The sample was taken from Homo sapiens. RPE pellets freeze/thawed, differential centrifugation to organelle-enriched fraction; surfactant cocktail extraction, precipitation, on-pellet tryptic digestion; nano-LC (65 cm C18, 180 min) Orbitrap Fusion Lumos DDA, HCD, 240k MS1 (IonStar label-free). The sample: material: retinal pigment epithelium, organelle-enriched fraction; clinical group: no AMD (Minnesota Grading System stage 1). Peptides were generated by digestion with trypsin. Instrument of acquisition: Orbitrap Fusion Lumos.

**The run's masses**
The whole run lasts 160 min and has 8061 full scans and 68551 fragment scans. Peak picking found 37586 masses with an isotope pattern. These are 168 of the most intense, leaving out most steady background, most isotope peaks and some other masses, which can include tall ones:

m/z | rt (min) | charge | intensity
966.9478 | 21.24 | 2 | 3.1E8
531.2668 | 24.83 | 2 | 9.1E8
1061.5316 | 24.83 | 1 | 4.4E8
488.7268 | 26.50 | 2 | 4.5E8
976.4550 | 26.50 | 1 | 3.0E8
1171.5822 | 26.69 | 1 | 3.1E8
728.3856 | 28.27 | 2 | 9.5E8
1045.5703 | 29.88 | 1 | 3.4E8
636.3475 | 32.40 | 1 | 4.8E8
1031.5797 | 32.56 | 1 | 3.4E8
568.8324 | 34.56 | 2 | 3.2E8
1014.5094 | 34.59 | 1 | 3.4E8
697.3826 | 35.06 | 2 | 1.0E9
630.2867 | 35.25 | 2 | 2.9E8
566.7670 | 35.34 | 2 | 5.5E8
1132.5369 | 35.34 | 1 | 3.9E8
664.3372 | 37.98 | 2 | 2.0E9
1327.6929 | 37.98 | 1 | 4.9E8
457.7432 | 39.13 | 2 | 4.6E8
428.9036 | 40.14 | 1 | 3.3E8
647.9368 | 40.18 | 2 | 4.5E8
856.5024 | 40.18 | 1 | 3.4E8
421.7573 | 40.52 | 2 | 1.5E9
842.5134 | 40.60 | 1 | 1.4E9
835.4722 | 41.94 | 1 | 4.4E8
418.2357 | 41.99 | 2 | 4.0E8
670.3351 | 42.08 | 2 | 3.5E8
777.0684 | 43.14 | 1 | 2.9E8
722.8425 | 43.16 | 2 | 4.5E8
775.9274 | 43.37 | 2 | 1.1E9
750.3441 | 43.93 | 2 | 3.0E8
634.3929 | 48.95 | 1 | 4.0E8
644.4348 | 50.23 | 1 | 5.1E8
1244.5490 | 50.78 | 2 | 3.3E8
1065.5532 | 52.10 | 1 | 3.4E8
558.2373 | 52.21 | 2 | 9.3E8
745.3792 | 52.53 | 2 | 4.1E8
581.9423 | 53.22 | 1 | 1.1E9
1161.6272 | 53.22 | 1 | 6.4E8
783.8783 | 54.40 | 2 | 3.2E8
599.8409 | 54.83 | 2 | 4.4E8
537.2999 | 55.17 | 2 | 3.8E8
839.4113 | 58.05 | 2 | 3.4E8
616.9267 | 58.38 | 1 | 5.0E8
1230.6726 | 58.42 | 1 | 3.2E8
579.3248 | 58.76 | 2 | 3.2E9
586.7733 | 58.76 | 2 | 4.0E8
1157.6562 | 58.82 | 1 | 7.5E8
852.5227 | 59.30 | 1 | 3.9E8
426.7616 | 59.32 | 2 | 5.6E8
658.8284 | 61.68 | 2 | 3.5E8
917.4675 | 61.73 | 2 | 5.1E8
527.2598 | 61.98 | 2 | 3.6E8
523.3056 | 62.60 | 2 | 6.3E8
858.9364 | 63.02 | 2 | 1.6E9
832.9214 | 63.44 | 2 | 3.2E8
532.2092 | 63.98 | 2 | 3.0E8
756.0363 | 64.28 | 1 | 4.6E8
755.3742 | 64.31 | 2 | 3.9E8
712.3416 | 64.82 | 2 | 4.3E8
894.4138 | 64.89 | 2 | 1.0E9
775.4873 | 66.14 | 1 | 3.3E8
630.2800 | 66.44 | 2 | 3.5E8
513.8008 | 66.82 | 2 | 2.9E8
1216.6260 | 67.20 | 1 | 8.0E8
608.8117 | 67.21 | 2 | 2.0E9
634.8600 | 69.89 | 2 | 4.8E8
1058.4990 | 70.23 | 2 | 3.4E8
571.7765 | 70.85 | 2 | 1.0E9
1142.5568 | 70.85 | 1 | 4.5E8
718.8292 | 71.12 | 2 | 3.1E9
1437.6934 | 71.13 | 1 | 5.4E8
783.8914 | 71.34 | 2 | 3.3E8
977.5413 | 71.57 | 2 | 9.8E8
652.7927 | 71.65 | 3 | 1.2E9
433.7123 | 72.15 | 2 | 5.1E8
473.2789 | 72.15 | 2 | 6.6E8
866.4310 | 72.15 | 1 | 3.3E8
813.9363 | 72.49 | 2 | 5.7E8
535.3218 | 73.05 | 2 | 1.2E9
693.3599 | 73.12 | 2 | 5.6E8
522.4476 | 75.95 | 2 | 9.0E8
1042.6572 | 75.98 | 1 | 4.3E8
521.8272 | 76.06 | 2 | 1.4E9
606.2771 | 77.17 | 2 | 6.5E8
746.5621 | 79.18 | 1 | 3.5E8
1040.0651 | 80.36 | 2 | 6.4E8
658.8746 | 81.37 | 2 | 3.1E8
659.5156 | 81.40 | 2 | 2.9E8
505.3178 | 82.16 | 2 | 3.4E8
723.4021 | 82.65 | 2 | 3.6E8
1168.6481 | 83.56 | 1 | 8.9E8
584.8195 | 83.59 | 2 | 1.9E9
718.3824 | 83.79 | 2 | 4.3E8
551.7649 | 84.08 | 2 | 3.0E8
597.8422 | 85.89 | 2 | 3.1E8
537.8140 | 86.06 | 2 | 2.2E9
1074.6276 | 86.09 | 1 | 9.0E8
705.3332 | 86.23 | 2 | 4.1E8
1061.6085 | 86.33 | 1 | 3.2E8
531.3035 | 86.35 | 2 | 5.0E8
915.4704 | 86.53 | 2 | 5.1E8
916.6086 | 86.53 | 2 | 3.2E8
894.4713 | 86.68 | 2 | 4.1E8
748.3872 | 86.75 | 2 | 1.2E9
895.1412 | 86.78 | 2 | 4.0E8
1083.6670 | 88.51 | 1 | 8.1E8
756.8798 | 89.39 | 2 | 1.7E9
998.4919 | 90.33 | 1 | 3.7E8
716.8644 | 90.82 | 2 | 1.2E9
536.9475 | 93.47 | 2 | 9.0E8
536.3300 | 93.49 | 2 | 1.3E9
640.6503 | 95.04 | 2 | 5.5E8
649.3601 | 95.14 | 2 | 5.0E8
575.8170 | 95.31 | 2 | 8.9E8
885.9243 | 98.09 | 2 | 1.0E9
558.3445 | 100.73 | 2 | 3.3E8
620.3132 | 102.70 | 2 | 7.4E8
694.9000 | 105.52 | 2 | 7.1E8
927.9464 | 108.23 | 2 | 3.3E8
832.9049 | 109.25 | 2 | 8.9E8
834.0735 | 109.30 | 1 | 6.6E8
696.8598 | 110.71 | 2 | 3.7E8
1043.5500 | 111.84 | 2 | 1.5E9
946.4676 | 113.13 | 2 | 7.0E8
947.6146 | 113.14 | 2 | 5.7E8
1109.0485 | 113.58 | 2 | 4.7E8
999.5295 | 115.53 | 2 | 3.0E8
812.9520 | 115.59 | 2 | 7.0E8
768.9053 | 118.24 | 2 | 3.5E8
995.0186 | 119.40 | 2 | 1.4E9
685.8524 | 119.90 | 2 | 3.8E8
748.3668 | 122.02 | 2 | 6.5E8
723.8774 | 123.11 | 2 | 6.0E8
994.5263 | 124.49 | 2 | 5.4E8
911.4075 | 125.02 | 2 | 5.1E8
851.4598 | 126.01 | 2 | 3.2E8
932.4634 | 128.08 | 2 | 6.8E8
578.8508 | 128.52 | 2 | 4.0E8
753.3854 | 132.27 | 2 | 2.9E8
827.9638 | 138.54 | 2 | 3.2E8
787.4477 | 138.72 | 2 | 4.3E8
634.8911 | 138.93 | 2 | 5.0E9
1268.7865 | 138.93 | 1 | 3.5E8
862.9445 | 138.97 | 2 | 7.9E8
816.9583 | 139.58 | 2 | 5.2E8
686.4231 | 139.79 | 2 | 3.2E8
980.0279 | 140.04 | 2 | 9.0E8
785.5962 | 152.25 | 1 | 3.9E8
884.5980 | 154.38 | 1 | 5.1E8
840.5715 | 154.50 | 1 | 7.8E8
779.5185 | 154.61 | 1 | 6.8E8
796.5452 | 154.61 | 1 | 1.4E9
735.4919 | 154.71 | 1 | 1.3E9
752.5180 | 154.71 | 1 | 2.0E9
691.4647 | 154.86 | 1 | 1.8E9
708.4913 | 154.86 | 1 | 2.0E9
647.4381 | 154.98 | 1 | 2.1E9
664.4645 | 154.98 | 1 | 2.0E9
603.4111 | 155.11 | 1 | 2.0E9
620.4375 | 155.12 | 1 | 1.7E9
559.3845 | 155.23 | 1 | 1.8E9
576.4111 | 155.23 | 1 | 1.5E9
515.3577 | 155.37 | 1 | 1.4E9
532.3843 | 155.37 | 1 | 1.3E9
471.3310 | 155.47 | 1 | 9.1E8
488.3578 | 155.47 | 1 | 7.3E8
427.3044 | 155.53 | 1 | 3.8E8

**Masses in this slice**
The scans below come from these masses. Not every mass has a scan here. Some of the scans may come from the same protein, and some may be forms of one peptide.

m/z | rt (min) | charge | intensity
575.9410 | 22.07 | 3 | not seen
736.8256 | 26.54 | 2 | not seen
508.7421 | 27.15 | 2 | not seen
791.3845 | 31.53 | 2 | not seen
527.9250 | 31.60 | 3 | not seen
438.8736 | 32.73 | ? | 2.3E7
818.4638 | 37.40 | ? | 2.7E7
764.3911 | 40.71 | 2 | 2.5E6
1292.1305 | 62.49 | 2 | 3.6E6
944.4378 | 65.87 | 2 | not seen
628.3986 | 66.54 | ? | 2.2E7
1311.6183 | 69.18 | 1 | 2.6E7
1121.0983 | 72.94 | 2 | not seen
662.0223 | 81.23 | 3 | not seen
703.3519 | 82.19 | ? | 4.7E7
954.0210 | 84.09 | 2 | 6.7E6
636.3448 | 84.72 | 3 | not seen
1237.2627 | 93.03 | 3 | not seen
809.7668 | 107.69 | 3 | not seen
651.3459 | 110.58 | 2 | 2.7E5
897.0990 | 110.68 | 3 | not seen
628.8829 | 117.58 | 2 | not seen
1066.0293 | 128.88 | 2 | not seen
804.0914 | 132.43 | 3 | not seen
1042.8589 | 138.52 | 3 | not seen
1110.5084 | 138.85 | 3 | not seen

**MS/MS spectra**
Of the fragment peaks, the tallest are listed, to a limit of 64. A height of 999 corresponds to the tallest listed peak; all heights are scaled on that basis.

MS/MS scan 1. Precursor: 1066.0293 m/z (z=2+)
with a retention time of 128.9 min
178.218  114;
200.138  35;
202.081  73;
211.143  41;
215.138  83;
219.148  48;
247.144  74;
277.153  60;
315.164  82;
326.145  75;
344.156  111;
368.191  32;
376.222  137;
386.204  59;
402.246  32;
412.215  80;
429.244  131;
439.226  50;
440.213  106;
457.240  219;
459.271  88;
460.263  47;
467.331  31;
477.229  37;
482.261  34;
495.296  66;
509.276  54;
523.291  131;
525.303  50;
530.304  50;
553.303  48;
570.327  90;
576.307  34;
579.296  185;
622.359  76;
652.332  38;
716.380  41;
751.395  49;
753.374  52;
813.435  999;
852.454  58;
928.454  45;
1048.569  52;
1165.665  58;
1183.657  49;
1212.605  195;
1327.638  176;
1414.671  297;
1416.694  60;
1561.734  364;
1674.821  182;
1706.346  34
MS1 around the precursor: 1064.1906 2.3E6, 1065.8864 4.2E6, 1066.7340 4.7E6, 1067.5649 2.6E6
Peptide call: no confident match

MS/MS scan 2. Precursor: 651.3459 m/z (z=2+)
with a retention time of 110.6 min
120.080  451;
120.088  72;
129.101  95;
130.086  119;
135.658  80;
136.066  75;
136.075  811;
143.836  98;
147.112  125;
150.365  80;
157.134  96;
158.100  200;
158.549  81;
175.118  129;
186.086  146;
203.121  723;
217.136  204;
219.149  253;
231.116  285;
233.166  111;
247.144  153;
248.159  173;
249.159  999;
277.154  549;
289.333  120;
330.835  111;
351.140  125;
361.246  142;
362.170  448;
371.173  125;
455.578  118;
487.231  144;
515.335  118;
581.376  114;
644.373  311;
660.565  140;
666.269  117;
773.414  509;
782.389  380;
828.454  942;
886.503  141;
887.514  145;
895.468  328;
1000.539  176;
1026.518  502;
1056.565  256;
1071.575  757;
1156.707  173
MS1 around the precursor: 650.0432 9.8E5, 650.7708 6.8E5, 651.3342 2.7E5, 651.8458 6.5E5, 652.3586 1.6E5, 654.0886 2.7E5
Peptide call: MVANIEEVLQR, 0.99
Identified fragments: 175.118: y1 | 515.335: y4 | 644.373: y5 | 773.414: y6 | 886.503: y7 | 1000.539: y8 | 1071.575: y9 | 231.116: b2 | 203.121: a2 | 887.514: y7 13C

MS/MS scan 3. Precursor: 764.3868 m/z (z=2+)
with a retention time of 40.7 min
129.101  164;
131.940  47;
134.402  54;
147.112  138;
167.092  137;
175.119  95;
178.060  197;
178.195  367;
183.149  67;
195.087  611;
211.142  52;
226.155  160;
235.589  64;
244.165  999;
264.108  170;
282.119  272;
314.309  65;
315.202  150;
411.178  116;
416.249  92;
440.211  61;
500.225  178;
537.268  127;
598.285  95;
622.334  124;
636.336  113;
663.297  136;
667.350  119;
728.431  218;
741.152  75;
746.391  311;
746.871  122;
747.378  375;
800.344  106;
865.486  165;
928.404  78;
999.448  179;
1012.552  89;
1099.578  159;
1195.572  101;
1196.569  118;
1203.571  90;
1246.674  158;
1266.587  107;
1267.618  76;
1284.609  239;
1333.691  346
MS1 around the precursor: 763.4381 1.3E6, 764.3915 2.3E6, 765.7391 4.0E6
Peptide call: GHSFSFHGAALTAPK, 0.99
Identified fragments: 147.112: y1 | 244.165: y2 | 315.202: y3 | 416.249: y4 | 728.431: y8 | 865.486: y9 | 1012.552: y10 | 1099.578: y11 | 1246.674: y12 | 1333.691: y13 | 667.350: y13++ | 195.087: b2 | 282.119: b3 | 663.297: b6 | 800.344: b7 | 928.404: b9 | 999.448: b10 | 500.225: b10++ | 1284.609: b13 | 129.101: y1-H2O | 226.155: y2-H2O | 264.108: b3-H2O | 411.178: b4-H2O | 1195.572: b12-H2O | 598.285: b12-H2O++ | 1266.587: b13-H2O | 167.092: a2 | 1196.569: b12-H2O 13C

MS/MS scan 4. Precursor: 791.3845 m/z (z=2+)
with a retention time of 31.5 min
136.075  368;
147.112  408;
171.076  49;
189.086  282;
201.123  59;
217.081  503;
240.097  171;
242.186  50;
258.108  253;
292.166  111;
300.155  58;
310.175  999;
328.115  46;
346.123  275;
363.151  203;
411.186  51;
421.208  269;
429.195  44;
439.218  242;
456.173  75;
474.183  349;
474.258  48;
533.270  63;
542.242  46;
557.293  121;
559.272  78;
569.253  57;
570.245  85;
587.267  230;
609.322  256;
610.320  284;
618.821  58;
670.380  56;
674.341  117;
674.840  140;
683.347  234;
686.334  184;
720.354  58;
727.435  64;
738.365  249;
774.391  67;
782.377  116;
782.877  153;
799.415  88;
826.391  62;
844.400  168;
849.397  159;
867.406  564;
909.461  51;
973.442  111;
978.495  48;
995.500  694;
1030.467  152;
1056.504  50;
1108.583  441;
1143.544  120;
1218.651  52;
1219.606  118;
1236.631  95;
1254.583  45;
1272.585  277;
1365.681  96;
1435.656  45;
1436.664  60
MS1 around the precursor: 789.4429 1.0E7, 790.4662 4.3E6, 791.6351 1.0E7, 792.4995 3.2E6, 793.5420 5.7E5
Peptide call: SEEQLKEEGIEYK, 0.99
Identified fragments: 147.112: y1 | 310.175: y2 | 439.218: y3 | 609.322: y5 | 738.365: y6 | 867.406: y7 | 995.500: y8 | 1108.583: y9 | 1236.631: y10 | 618.821: y10++ | 1365.681: y11 | 683.347: y11++ | 217.081: b2 | 346.123: b3 | 474.183: b4 | 587.267: b5 | 844.400: b7 | 973.442: b8 | 1030.467: b9 | 1143.544: b10 | 1272.585: b11 | 1435.656: b12 | 292.166: y2-H2O | 421.208: y3-H2O | 720.354: y6-H2O | 849.397: y7-H2O | 1219.606: y10-NH3 | 674.341: y11-H2O++ | 674.840: y11-NH3++ | 328.115: b3-H2O | 456.173: b4-H2O | 569.253: b5-H2O | 570.245: b5-NH3 | 826.391: b7-H2O | 1254.583: b11-H2O | 189.086: a2 | 559.272: a5 | 782.377: precursor-H2O++ | 782.877: precursor-NH3++ | 240.097: int(EQ-H2O) | 242.186: int(LK) | 258.108: int(EQ) | 300.155: int(EGI) | 429.195: int(EEGI) | 136.075: Imm-Y | 1436.664: b12 13C

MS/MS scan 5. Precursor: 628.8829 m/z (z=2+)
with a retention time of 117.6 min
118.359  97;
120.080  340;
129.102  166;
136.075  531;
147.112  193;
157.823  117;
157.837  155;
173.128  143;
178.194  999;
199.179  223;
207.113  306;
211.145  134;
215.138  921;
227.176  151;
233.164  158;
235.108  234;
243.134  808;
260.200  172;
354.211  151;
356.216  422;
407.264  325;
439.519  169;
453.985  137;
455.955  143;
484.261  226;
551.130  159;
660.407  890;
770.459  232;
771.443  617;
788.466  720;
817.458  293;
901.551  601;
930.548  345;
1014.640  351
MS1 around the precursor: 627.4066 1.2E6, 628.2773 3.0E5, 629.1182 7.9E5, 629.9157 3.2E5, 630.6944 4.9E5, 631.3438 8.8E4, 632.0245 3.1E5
Peptide call: ELLLQGPVFIK, 0.99
Identified fragments: 147.112: y1 | 407.264: y3 | 660.407: y6 | 788.466: y7 | 901.551: y8 | 1014.640: y9 | 243.134: b2 | 356.216: b3 | 129.102: y1-H2O | 771.443: y7-NH3 | 215.138: a2 | 199.179: int(LL-CO) | 227.176: int(LL) | 120.080: Imm-F

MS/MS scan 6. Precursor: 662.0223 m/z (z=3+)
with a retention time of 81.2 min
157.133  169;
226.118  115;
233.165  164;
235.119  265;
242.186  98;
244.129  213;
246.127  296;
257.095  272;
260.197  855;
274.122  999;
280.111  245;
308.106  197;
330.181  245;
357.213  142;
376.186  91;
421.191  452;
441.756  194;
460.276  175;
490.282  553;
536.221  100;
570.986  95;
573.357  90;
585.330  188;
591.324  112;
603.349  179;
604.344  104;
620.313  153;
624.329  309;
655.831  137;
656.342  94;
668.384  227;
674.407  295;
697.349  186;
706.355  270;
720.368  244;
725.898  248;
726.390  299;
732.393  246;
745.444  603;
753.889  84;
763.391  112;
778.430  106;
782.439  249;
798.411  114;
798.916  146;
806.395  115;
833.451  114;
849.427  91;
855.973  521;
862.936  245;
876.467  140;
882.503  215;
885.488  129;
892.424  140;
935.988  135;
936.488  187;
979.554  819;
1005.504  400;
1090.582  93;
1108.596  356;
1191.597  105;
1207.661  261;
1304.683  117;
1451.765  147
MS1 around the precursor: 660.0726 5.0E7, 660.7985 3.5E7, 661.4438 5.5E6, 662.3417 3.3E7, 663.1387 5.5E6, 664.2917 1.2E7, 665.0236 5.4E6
Peptide call: LC[Carbamidomethyl]FLDKVEPHATIAEIK, 0.99
Identified fragments: 260.197: y2 | 460.276: y4 | 573.357: y5 | 674.407: y6 | 745.444: y7 | 882.503: y8 | 441.756: y8++ | 979.554: y9 | 490.282: y9++ | 1108.596: y10 | 1207.661: y11 | 668.384: y12++ | 725.898: y13++ | 782.439: y14++ | 855.973: y15++ | 570.986: y15+++ | 935.988: y16++ | 624.329: y16+++ | 274.122: b2 | 421.191: b3 | 876.467: b7 | 1005.504: b8 | 620.313: b10++ | 655.831: b11++ | 706.355: b12++ | 798.411: b14++ | 862.936: b15++ | 242.186: y2-H2O | 1090.582: y10-H2O | 697.349: b12-H2O++ | 753.889: b13-H2O++ | 246.127: a2 | 656.342: precursor-NH3+++ | 235.119: int(PH) | 244.129: int(DK) | 280.111: int(C[Carbamidomethyl]F-CO) | 308.106: int(C[Carbamidomethyl]F) | 357.213: int(LDK) | 376.186: int(FLD) | 536.221: int(C[Carbamidomethyl]FLD) | 591.324: int(PHATIA) | 798.916: b14++ 13C | 936.488: y16++ 13C

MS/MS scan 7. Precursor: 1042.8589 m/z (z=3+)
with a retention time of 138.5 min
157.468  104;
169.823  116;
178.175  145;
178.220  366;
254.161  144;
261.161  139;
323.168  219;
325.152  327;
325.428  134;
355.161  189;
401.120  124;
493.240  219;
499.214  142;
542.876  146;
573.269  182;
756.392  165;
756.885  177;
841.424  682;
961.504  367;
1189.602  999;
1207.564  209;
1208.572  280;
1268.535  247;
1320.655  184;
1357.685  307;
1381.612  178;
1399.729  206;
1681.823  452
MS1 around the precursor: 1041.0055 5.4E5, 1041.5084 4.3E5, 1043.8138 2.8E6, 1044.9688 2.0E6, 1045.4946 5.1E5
Peptide call: LFFSQQQPEQLVP[Oxidation]GPGPAPMPSDFQVLR, 0.50; LFFSQQQPEQLVPGP[Oxidation]GPAPMPSDFQVLR, 0.10
Too few site-determining ions to place the modification firmly.
Identified fragments, assuming the first: 961.504: y8 | 1189.602: y10 | 1357.685: y12 | 756.392: y14++ | 1681.823: y16 | 841.424: y16++ | 261.161: b2 | 325.152: int(P[Oxidation]GPG) | 355.161: int(QPE) | 493.240: int(P[Oxidation]GPGPA)

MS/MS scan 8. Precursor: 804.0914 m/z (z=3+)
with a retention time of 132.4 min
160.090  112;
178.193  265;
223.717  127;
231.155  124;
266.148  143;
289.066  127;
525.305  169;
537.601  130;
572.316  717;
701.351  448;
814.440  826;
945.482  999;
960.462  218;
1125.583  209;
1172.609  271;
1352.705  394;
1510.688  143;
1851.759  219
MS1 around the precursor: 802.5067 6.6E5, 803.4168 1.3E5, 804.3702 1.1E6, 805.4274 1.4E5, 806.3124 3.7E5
Peptide call: [Gln->pyro-Glu]-QSLADTTKPSLINIMIEPQATR, 0.90
Identified fragments: 572.316: y5 | 701.351: y6 | 814.440: y7 | 945.482: y8 | 1172.609: y10 | 1125.583: b11 | 1352.705: b13 | 525.305: int(PSLIN)

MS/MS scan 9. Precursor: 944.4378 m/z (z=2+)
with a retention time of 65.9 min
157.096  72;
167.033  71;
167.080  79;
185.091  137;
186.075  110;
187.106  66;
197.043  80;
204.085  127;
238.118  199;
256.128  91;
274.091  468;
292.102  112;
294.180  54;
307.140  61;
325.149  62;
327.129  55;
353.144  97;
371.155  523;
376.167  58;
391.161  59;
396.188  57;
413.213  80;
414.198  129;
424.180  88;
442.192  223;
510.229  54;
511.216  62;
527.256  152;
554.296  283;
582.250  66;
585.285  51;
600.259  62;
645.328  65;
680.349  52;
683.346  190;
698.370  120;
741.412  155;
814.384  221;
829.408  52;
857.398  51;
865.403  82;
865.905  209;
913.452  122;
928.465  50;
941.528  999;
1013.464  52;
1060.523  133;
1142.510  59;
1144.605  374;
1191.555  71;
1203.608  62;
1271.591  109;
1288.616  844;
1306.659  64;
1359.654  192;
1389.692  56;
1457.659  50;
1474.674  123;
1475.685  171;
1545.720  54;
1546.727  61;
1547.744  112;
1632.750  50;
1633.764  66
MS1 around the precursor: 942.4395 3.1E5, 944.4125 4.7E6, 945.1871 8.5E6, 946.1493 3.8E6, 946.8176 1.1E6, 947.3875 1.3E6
Peptide call: SAPSADAPMFVMGVNHEK, 0.99
Identified fragments: 413.213: y3 | 527.256: y4 | 683.346: y6 | 814.384: y7 | 913.452: y8 | 1060.523: y9 | 1191.555: y10 | 1288.616: y11 | 1359.654: y12 | 1474.674: y13 | 1545.720: y14 | 1632.750: y15 | 865.403: y16++ | 256.128: b3 | 414.198: b5 | 600.259: b7 | 510.229: y4-NH3 | 1271.591: y11-NH3 | 238.118: b3-H2O | 325.149: b4-H2O | 396.188: b5-H2O | 511.216: b6-H2O | 582.250: b7-H2O | 1457.659: b15-H2O | 371.155: int(PSAD) | 376.167: int(PMF) | 442.192: int(PSADA) | 1475.685: y13 13C | 1546.727: y14 13C | 1633.764: y15 13C

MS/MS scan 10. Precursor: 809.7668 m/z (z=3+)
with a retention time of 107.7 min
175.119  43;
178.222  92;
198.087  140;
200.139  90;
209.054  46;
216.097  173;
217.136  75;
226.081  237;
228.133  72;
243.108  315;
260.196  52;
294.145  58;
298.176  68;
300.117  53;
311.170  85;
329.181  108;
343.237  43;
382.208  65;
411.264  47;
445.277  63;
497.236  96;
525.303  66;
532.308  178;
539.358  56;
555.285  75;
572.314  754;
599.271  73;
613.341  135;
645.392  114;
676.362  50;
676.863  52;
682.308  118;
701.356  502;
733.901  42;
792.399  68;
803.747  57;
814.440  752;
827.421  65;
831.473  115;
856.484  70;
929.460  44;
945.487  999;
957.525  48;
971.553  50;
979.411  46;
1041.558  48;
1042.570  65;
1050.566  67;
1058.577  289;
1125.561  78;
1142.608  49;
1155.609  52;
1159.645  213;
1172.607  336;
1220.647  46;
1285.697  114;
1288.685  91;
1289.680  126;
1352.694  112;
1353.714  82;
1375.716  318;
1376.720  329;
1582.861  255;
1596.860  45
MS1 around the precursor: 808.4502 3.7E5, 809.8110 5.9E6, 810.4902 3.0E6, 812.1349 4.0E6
Compared with scan 8, this peptide measures about 17.03 Da heavier. The peaks in common include scan 8's y5, y6, y7, y8 and y10. Moved by the same mass: that scan's b11 to 1142.608.
Peptide call: QSLADTTKPSLINIMIEPQATR, 0.99
Identified fragments: 175.119: y1 | 572.314: y5 | 701.356: y6 | 814.440: y7 | 945.487: y8 | 1058.577: y9 | 1172.607: y10 | 1285.697: y11 | 1582.861: y14 | 216.097: b2 | 329.181: b3 | 1142.608: b11 | 555.285: y5-NH3 | 198.087: b2-H2O | 311.170: b3-H2O | 382.208: b4-H2O | 497.236: b5-H2O | 599.271: b6-NH3 | 827.421: b8-H2O | 1352.694: b13-NH3 | 676.362: b13-H2O++ | 676.863: b13-NH3++ | 200.139: int(IN-CO) | 228.133: int(IN) | 298.176: int(PSL) | 525.303: int(PSLIN)
Probably co-isolated: NQSETLNWLSNAIK [z=2] - 243.108: b2 | 260.196: y2 | 445.277: y4 | 532.308: y5 | 645.392: y6 | 831.473: y7 | 1159.645: y10 | 1288.685: y11 | 1375.716: y12

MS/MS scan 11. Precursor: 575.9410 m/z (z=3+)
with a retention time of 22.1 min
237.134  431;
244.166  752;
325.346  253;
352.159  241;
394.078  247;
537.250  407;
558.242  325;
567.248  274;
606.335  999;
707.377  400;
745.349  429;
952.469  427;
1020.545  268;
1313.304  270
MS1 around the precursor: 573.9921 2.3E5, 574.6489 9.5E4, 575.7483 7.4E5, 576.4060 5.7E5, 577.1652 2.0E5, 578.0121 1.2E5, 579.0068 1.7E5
Peptide call: VHDSHPTNMTPQHPK, 0.90
Identified fragments: 244.166: y2 | 606.335: y5 | 707.377: y6 | 952.469: y8 | 745.349: y13++ | 237.134: b2 | 352.159: b3 | 558.242: b5-H2O

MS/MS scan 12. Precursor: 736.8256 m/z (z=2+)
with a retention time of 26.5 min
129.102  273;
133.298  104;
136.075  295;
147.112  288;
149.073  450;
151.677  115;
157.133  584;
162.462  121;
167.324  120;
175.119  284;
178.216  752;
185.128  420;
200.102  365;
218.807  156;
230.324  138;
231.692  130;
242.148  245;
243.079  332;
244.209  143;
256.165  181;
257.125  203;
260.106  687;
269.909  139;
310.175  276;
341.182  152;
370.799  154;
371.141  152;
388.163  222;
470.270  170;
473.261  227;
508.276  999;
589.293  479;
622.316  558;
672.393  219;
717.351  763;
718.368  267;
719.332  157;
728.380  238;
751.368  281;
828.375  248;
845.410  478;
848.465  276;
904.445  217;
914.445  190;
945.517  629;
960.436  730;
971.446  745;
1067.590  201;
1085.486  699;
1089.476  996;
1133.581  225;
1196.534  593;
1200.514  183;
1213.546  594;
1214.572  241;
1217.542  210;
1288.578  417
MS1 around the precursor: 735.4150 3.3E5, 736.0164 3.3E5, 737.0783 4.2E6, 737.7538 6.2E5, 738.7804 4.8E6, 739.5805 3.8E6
Peptide call: MQQNGYENPTYK, 0.99
Identified fragments: 147.112: y1 | 310.175: y2 | 508.276: y4 | 622.316: y5 | 971.446: y8 | 1085.486: y9 | 1213.546: y10 | 260.106: b2 | 388.163: b3 | 129.102: y1-H2O | 243.079: b2-NH3 | 371.141: b3-NH3 | 136.075: Imm-Y
Probably co-isolated: ALAQEDQGAGEVER [z=2] - 175.119: y1 | 185.128: b2 | 256.165: b3 | 589.293: y5 | 717.351: y7 | 845.410: y8 | 960.436: y9 | 1089.476: y10 | 1217.542: y11 | 1288.578: y12

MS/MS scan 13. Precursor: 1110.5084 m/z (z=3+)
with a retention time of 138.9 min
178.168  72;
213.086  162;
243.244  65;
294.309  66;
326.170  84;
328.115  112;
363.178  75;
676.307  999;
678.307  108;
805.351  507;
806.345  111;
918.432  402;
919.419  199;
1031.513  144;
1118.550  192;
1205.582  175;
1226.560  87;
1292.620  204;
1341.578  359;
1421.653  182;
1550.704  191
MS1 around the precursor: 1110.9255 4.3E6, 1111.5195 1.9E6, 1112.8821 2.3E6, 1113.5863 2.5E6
Peptide call: KTQQFFDEMADPDLLEESSSLLEPSEMGR, 0.90
Identified fragments: 363.178: y3 | 676.307: y6 | 805.351: y7 | 918.432: y8 | 1031.513: y9 | 1118.550: y10 | 1205.582: y11 | 1292.620: y12 | 1421.653: y13 | 1550.704: y14 | 1226.560: b10 | 1341.578: b11 | 213.086: int(DP) | 326.170: int(PDL) | 328.115: int(DPD)

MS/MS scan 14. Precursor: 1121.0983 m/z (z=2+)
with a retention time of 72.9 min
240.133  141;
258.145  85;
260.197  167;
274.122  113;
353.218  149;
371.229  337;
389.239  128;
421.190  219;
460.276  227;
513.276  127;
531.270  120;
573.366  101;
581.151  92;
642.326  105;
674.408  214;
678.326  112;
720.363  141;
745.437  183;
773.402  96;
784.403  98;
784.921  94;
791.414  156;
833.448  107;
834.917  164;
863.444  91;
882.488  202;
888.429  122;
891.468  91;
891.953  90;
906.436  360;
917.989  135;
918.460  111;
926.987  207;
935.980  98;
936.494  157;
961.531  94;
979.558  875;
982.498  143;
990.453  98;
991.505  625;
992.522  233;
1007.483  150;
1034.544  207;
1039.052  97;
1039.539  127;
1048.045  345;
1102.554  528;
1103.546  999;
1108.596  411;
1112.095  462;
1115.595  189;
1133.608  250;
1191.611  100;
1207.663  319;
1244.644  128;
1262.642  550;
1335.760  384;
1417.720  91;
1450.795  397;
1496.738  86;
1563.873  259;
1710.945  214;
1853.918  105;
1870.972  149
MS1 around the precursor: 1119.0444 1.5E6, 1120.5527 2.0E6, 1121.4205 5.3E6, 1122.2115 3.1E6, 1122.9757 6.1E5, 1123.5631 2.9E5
Against scan 6, this peptide measures about 257.14 Da heavier. Shared peaks include that scan's y4, y5, y6, y7, y9, y10, y11 and y16++. Moved by the same mass, divided by the ion's charge: that scan's b3 to 678.326 (b5 here), b7 to 1133.608 (b9 here), b8 to 1262.642 (b10 here), b11++ to 784.403 (b13++ here), b12++ to 834.917 (b14++ here).
Peptide call: EKLC[Carbamidomethyl]FLDKVEPHATIAEIK, 0.99
Identified fragments: 260.197: y2 | 389.239: y3 | 460.276: y4 | 573.366: y5 | 674.408: y6 | 745.437: y7 | 979.558: y9 | 1108.596: y10 | 1207.663: y11 | 1335.760: y12 | 1450.795: y13 | 1563.873: y14 | 1710.945: y15 | 1870.972: y16 | 935.980: y16++ | 992.522: y17++ | 258.145: b2 | 371.229: b3 | 678.326: b5 | 791.414: b6 | 906.436: b7 | 1034.544: b8 | 1133.608: b9 | 1262.642: b10 | 1496.738: b12 | 784.403: b13++ | 834.917: b14++ | 891.468: b15++ | 926.987: b16++ | 991.505: b17++ | 1048.045: b18++ | 961.531: y9-H2O | 1853.918: y16-NH3 | 240.133: b2-H2O | 353.218: b3-H2O | 773.402: b6-H2O | 888.429: b7-H2O | 1115.595: b9-H2O | 1244.644: b10-H2O | 917.989: b16-H2O++ | 918.460: b16-NH3++ | 982.498: b17-H2O++ | 1039.052: b18-H2O++ | 1039.539: b18-NH3++ | 1112.095: precursor-H2O++ | 274.122: int(LC[Carbamidomethyl]) | 421.190: int(LC[Carbamidomethyl]F)

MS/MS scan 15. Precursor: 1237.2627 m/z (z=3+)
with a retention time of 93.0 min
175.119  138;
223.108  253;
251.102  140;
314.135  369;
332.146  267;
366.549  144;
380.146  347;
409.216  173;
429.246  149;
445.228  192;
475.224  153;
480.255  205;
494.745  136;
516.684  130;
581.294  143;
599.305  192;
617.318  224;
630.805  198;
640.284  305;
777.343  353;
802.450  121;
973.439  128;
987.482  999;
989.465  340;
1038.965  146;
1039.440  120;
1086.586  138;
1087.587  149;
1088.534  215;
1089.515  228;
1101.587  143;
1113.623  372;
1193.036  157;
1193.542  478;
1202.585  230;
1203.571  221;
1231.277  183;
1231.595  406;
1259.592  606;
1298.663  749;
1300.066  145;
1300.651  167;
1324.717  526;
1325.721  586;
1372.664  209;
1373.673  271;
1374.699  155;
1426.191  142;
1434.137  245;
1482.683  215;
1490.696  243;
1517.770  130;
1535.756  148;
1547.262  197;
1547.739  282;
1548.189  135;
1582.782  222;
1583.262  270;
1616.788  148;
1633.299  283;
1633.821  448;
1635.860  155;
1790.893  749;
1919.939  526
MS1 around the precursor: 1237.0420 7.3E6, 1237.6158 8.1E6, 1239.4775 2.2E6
Peptide call: TTELTALLNRPNPPDVN[Deamidated]C[Carbamidomethyl]SDQLGNTPLHC[Carbamidomethyl]AAYR, 0.70; TTELTALLNRPNPPDVNC[Carbamidomethyl]SDQ[Deamidated]LGNTPLHC[Carbamidomethyl]AAYR, 0.10
Too few site-determining ions to place the modification firmly.
Identified fragments, assuming the first: 175.119: y1 | 409.216: y3 | 480.255: y4 | 640.284: y5 | 777.343: y6 | 987.482: y8 | 1088.534: y9 | 1202.585: y10 | 1259.592: y11 | 1372.664: y12 | 1038.965: y18++ | 1193.542: y21++ | 1434.137: y25++ | 1490.696: y26++ | 1547.262: y27++ | 1582.782: y28++ | 1633.299: y29++ | 1203.571: y32+++ | 332.146: b3 | 445.228: b4 | 617.318: b6 | 1113.623: b10 | 1324.717: b12 | 1535.756: b28++ | 314.135: b3-H2O | 599.305: b6-H2O | 1231.277: precursor-H2O+++ | 1231.595: precursor-NH3+++ | 1325.721: b12 13C | 1373.673: y12 13C

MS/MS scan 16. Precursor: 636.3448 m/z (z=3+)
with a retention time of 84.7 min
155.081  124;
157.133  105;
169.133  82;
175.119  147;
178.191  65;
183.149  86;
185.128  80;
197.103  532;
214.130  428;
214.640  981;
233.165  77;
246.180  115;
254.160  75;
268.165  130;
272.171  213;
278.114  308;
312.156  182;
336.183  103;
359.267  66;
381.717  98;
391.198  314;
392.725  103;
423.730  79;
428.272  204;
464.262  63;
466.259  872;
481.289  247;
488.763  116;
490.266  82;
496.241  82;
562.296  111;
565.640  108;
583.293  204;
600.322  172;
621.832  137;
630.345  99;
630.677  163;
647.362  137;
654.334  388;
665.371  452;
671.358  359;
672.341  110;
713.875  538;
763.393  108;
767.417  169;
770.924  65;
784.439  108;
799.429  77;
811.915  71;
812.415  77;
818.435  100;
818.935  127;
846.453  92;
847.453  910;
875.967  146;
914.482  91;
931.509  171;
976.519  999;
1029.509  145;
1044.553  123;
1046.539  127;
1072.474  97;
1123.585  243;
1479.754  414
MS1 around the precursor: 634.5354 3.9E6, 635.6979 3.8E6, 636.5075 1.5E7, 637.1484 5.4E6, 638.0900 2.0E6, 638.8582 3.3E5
Peptide call: GRPGLPSPVDFLAGDRPR, 0.99
Identified fragments: 175.119: y1 | 272.171: y2 | 428.272: y3 | 214.640: y3++ | 600.322: y5 | 671.358: y6 | 336.183: y6++ | 784.439: y7 | 392.725: y7++ | 931.509: y8 | 466.259: y8++ | 1046.539: y9 | 621.832: y11++ | 713.875: y13++ | 847.453: y16++ | 214.130: b2 | 481.289: b5 | 665.371: b7 | 381.717: b8++ | 976.519: b10 | 488.763: b10++ | 1123.585: b11 | 562.296: b11++ | 1479.754: b15 | 818.435: b16++ | 254.160: y2-H2O | 583.293: y5-NH3 | 654.334: y6-NH3 | 767.417: y7-NH3 | 914.482: y8-NH3 | 1029.509: y9-NH3 | 197.103: b2-NH3 | 464.262: b5-NH3 | 647.362: b7-H2O | 630.345: precursor-H2O+++ | 630.677: precursor-NH3+++ | 155.081: int(PG) | 157.133: int(LA-CO) | 185.128: int(LA) | 268.165: int(PGL) | 312.156: int(PVD) | 496.241: int(PSPVD) | 818.935: b16++ 13C

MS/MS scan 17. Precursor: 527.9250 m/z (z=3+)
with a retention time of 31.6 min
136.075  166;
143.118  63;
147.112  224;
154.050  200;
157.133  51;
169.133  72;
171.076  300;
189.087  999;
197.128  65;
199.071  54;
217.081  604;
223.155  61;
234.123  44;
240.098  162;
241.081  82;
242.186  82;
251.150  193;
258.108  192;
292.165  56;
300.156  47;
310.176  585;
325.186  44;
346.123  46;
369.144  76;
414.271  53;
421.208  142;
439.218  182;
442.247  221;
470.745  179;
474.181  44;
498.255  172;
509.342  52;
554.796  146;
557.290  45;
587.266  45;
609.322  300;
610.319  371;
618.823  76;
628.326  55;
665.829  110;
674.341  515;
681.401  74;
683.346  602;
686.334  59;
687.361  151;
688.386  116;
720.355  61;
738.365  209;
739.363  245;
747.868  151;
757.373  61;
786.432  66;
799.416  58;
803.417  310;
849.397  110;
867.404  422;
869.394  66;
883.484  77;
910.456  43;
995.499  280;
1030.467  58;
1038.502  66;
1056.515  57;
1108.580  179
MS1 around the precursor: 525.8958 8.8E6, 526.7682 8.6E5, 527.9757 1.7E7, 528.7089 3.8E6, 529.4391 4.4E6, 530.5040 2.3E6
The same neutral mass as scan 4, at another charge and at about the same time. The peaks in common include that scan's y3, y5, y6, y7, y8, y9, y10++ and y11++.
Peptide call: SEEQLKEEGIEYK, 0.99
Identified fragments: 147.112: y1 | 310.176: y2 | 439.218: y3 | 609.322: y5 | 738.365: y6 | 867.404: y7 | 995.499: y8 | 498.255: y8++ | 1108.580: y9 | 554.796: y9++ | 618.823: y10++ | 683.346: y11++ | 747.868: y12++ | 217.081: b2 | 346.123: b3 | 474.181: b4 | 587.266: b5 | 1030.467: b9 | 292.165: y2-H2O | 421.208: y3-H2O | 720.355: y6-H2O | 849.397: y7-H2O | 674.341: y11-H2O++ | 199.071: b2-H2O | 189.087: a2 | 240.098: int(EQ-H2O) | 242.186: int(LK) | 258.108: int(EQ) | 300.156: int(EGI) | 136.075: Imm-Y

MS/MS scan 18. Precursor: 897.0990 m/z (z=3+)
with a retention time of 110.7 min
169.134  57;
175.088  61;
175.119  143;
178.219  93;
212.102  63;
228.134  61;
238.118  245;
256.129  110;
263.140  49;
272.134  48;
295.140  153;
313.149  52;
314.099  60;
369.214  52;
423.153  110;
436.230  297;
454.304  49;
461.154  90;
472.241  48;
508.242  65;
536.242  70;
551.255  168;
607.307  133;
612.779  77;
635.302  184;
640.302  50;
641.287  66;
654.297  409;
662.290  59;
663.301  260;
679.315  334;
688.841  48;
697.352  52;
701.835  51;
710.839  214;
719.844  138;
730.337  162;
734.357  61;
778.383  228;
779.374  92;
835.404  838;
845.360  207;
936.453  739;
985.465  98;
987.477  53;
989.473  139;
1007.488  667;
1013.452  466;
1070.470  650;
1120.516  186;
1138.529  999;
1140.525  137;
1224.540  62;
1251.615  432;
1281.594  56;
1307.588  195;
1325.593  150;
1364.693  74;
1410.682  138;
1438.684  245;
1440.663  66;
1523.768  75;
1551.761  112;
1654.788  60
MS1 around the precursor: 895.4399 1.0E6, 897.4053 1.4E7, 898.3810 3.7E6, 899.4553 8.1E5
Peptide call: DSEELRDPAGPGTLIMATGVQDFNR, 0.99
Identified fragments: 175.119: y1 | 436.230: y3 | 551.255: y4 | 679.315: y5 | 778.383: y6 | 835.404: y7 | 936.453: y8 | 1007.488: y9 | 1138.529: y10 | 1251.615: y11 | 1364.693: y12 | 461.154: b4 | 730.337: b6 | 845.360: b7 | 1013.452: b9 | 1070.470: b10 | 1224.540: b12 | 612.779: b12++ | 1325.593: b13 | 663.301: b13++ | 1438.684: b14 | 719.844: b14++ | 1551.761: b15 | 272.134: y2-NH3 | 662.290: y5-NH3 | 989.473: y9-H2O | 1120.516: y10-H2O | 314.099: b3-H2O | 1307.588: b13-H2O | 654.297: b13-H2O++ | 710.839: b14-H2O++ | 1410.682: a14 | 1523.768: a15 | 212.102: int(GPG) | 228.134: int(VQ) | 238.118: int(PGT-H2O) | 256.129: int(PGT) | 313.149: int(GPGT) | 369.214: int(PGTL)

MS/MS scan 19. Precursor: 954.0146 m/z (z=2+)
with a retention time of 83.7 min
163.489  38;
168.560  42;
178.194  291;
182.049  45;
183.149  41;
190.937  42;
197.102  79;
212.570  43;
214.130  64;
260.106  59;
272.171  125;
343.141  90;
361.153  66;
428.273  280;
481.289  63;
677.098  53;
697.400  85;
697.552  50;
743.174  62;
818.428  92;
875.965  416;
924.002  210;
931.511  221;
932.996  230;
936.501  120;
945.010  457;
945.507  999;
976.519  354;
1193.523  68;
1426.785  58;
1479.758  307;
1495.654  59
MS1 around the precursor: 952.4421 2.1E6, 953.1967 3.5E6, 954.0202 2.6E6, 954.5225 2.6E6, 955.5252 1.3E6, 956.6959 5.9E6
Same neutral mass as scan 16, at another charge. The peaks in common include scan 16's b2, b5, b10, b15, b16++, y2, y3 and y8.
Peptide call: GRPGLPSPVDFLAGDRPR, 0.90
Identified fragments: 272.171: y2 | 428.273: y3 | 931.511: y8 | 214.130: b2 | 481.289: b5 | 976.519: b10 | 1479.758: b15 | 818.428: b16++ | 197.102: b2-NH3 | 945.010: precursor-H2O++ | 945.507: precursor-NH3++

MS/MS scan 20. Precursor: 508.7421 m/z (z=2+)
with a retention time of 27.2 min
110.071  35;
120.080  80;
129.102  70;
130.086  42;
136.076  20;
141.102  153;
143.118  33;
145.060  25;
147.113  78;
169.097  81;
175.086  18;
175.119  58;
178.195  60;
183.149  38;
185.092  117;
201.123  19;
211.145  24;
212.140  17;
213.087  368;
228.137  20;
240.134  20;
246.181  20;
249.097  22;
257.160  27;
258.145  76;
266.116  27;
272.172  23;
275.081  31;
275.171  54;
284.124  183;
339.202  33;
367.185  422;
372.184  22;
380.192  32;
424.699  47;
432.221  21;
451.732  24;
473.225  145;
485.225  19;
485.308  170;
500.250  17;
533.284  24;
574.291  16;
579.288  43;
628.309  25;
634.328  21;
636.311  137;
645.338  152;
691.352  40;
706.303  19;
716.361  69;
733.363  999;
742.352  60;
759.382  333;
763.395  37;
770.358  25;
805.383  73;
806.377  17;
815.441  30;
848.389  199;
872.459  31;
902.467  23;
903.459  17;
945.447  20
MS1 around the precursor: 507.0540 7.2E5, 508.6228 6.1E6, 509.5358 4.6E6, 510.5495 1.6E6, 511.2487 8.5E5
Peptide call: APDPGFQER, 0.99
Identified fragments: 175.119: y1 | 432.221: y3 | 579.288: y4 | 636.311: y5 | 733.363: y6 | 367.185: y6++ | 848.389: y7 | 424.699: y7++ | 945.447: y8 | 473.225: y8++ | 169.097: b2 | 284.124: b3 | 266.116: b3-H2O | 141.102: a2 | 185.092: int(PD-CO) | 213.087: int(PD) | 120.080: Imm-F
Probably co-isolated: SGINC[Carbamidomethyl]PIQK [z=2] - 145.060: b2 | 147.113: y1 | 258.145: b3 | 275.171: y2 | 485.308: y4 | 645.338: y5 | 742.352: b7 | 759.382: y6

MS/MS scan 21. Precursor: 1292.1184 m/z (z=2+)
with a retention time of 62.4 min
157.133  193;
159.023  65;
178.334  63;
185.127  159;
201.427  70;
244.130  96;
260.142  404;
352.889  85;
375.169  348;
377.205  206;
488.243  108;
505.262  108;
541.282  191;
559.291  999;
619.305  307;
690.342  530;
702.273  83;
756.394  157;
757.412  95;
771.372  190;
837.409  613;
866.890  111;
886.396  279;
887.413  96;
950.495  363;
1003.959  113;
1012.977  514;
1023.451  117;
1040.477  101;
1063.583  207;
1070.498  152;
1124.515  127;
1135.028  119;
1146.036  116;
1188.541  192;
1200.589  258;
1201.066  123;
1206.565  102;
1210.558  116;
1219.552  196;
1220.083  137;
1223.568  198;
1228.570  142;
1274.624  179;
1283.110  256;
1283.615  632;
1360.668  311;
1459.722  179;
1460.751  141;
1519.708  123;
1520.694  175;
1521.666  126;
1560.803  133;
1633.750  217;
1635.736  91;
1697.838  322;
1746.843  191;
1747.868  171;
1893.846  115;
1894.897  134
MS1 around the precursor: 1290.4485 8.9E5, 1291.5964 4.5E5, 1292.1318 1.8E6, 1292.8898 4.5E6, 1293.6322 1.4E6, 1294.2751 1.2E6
Peptide call: AIMKDPDDHTVC[Carbamidomethyl]HLLFANQTEK, 0.99
Identified fragments: 377.205: y3 | 505.262: y4 | 619.305: y5 | 690.342: y6 | 837.409: y7 | 950.495: y8 | 1063.583: y9 | 1360.668: y11 | 1459.722: y12 | 1560.803: y13 | 1697.838: y14 | 1012.977: y17++ | 1070.498: y18++ | 185.127: b2 | 559.291: b5 | 771.372: b7 | 886.396: b8 | 1023.451: b9 | 1124.515: b10 | 1223.568: b11 | 1633.750: b14 | 1746.843: b15 | 488.243: y4-NH3 | 1003.959: y17-H2O++ | 541.282: b5-H2O | 1206.565: b11-NH3 | 1146.036: b20-NH3++ | 1210.558: b21-NH3++ | 157.133: a2 | 1283.110: precursor-H2O++ | 1283.615: precursor-NH3++ | 244.130: int(KD) | 260.142: int(MK) | 375.169: int(MKD)

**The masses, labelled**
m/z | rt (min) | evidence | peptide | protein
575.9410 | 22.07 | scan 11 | VHDSHPTNMTPQHPK | KIAA1328
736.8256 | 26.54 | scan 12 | MQQNGYENPTYK | APP
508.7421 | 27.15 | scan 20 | APDPGFQER | DPP7
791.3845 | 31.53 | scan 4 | SEEQLKEEGIEYK | DLD
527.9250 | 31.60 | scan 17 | SEEQLKEEGIEYK | DLD
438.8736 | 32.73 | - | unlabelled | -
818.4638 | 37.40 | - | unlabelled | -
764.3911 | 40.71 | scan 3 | GHSFSFHGAALTAPK | H6PD
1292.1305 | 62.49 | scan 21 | AIMKDPDDHTVC[Carbamidomethyl]HLLFANQTEK | CYB5R3
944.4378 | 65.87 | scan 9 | SAPSADAPMFVMGVNHEK | GAPDH
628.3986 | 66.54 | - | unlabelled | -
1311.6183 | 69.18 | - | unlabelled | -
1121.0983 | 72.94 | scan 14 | EKLC[Carbamidomethyl]FLDKVEPHATIAEIK | TECR
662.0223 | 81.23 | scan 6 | LC[Carbamidomethyl]FLDKVEPHATIAEIK | TECR
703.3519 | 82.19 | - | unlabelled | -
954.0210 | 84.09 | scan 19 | GRPGLPSPVDFLAGDRPR | STRA6
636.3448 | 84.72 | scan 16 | GRPGLPSPVDFLAGDRPR | STRA6
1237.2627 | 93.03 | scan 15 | TTELTALLNRPNPPDVN[Deamidated]C[Carbamidomethyl]SDQLGNTPLHC[Carbamidomethyl]AAYR (site uncertain) | OSBPL1A
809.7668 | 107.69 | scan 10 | QSLADTTKPSLINIMIEPQATR | HACL1
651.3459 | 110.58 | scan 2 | MVANIEEVLQR | SEC22B
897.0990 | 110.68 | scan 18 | DSEELRDPAGPGTLIMATGVQDFNR | GRAMD4
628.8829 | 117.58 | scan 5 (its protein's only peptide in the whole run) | ELLLQGPVFIK | CNTN3 (rests on one peptide)
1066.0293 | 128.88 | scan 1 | unlabelled | -
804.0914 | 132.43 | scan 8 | [Gln->pyro-Glu]-QSLADTTKPSLINIMIEPQATR | HACL1
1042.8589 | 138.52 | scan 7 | LFFSQQQPEQLVP[Oxidation]GPGPAPMPSDFQVLR (uncertain) | H6PD, if the peptide is right
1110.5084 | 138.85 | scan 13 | KTQQFFDEMADPDLLEESSSLLEPSEMGR | ATP6V0A1

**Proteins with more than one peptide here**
- Scans 6 and 14: 2 peptides of Very-long-chain enoyl-CoA reductase (TECR, Q9NZ01). These scans cover residues 15-33 of its 308 residues.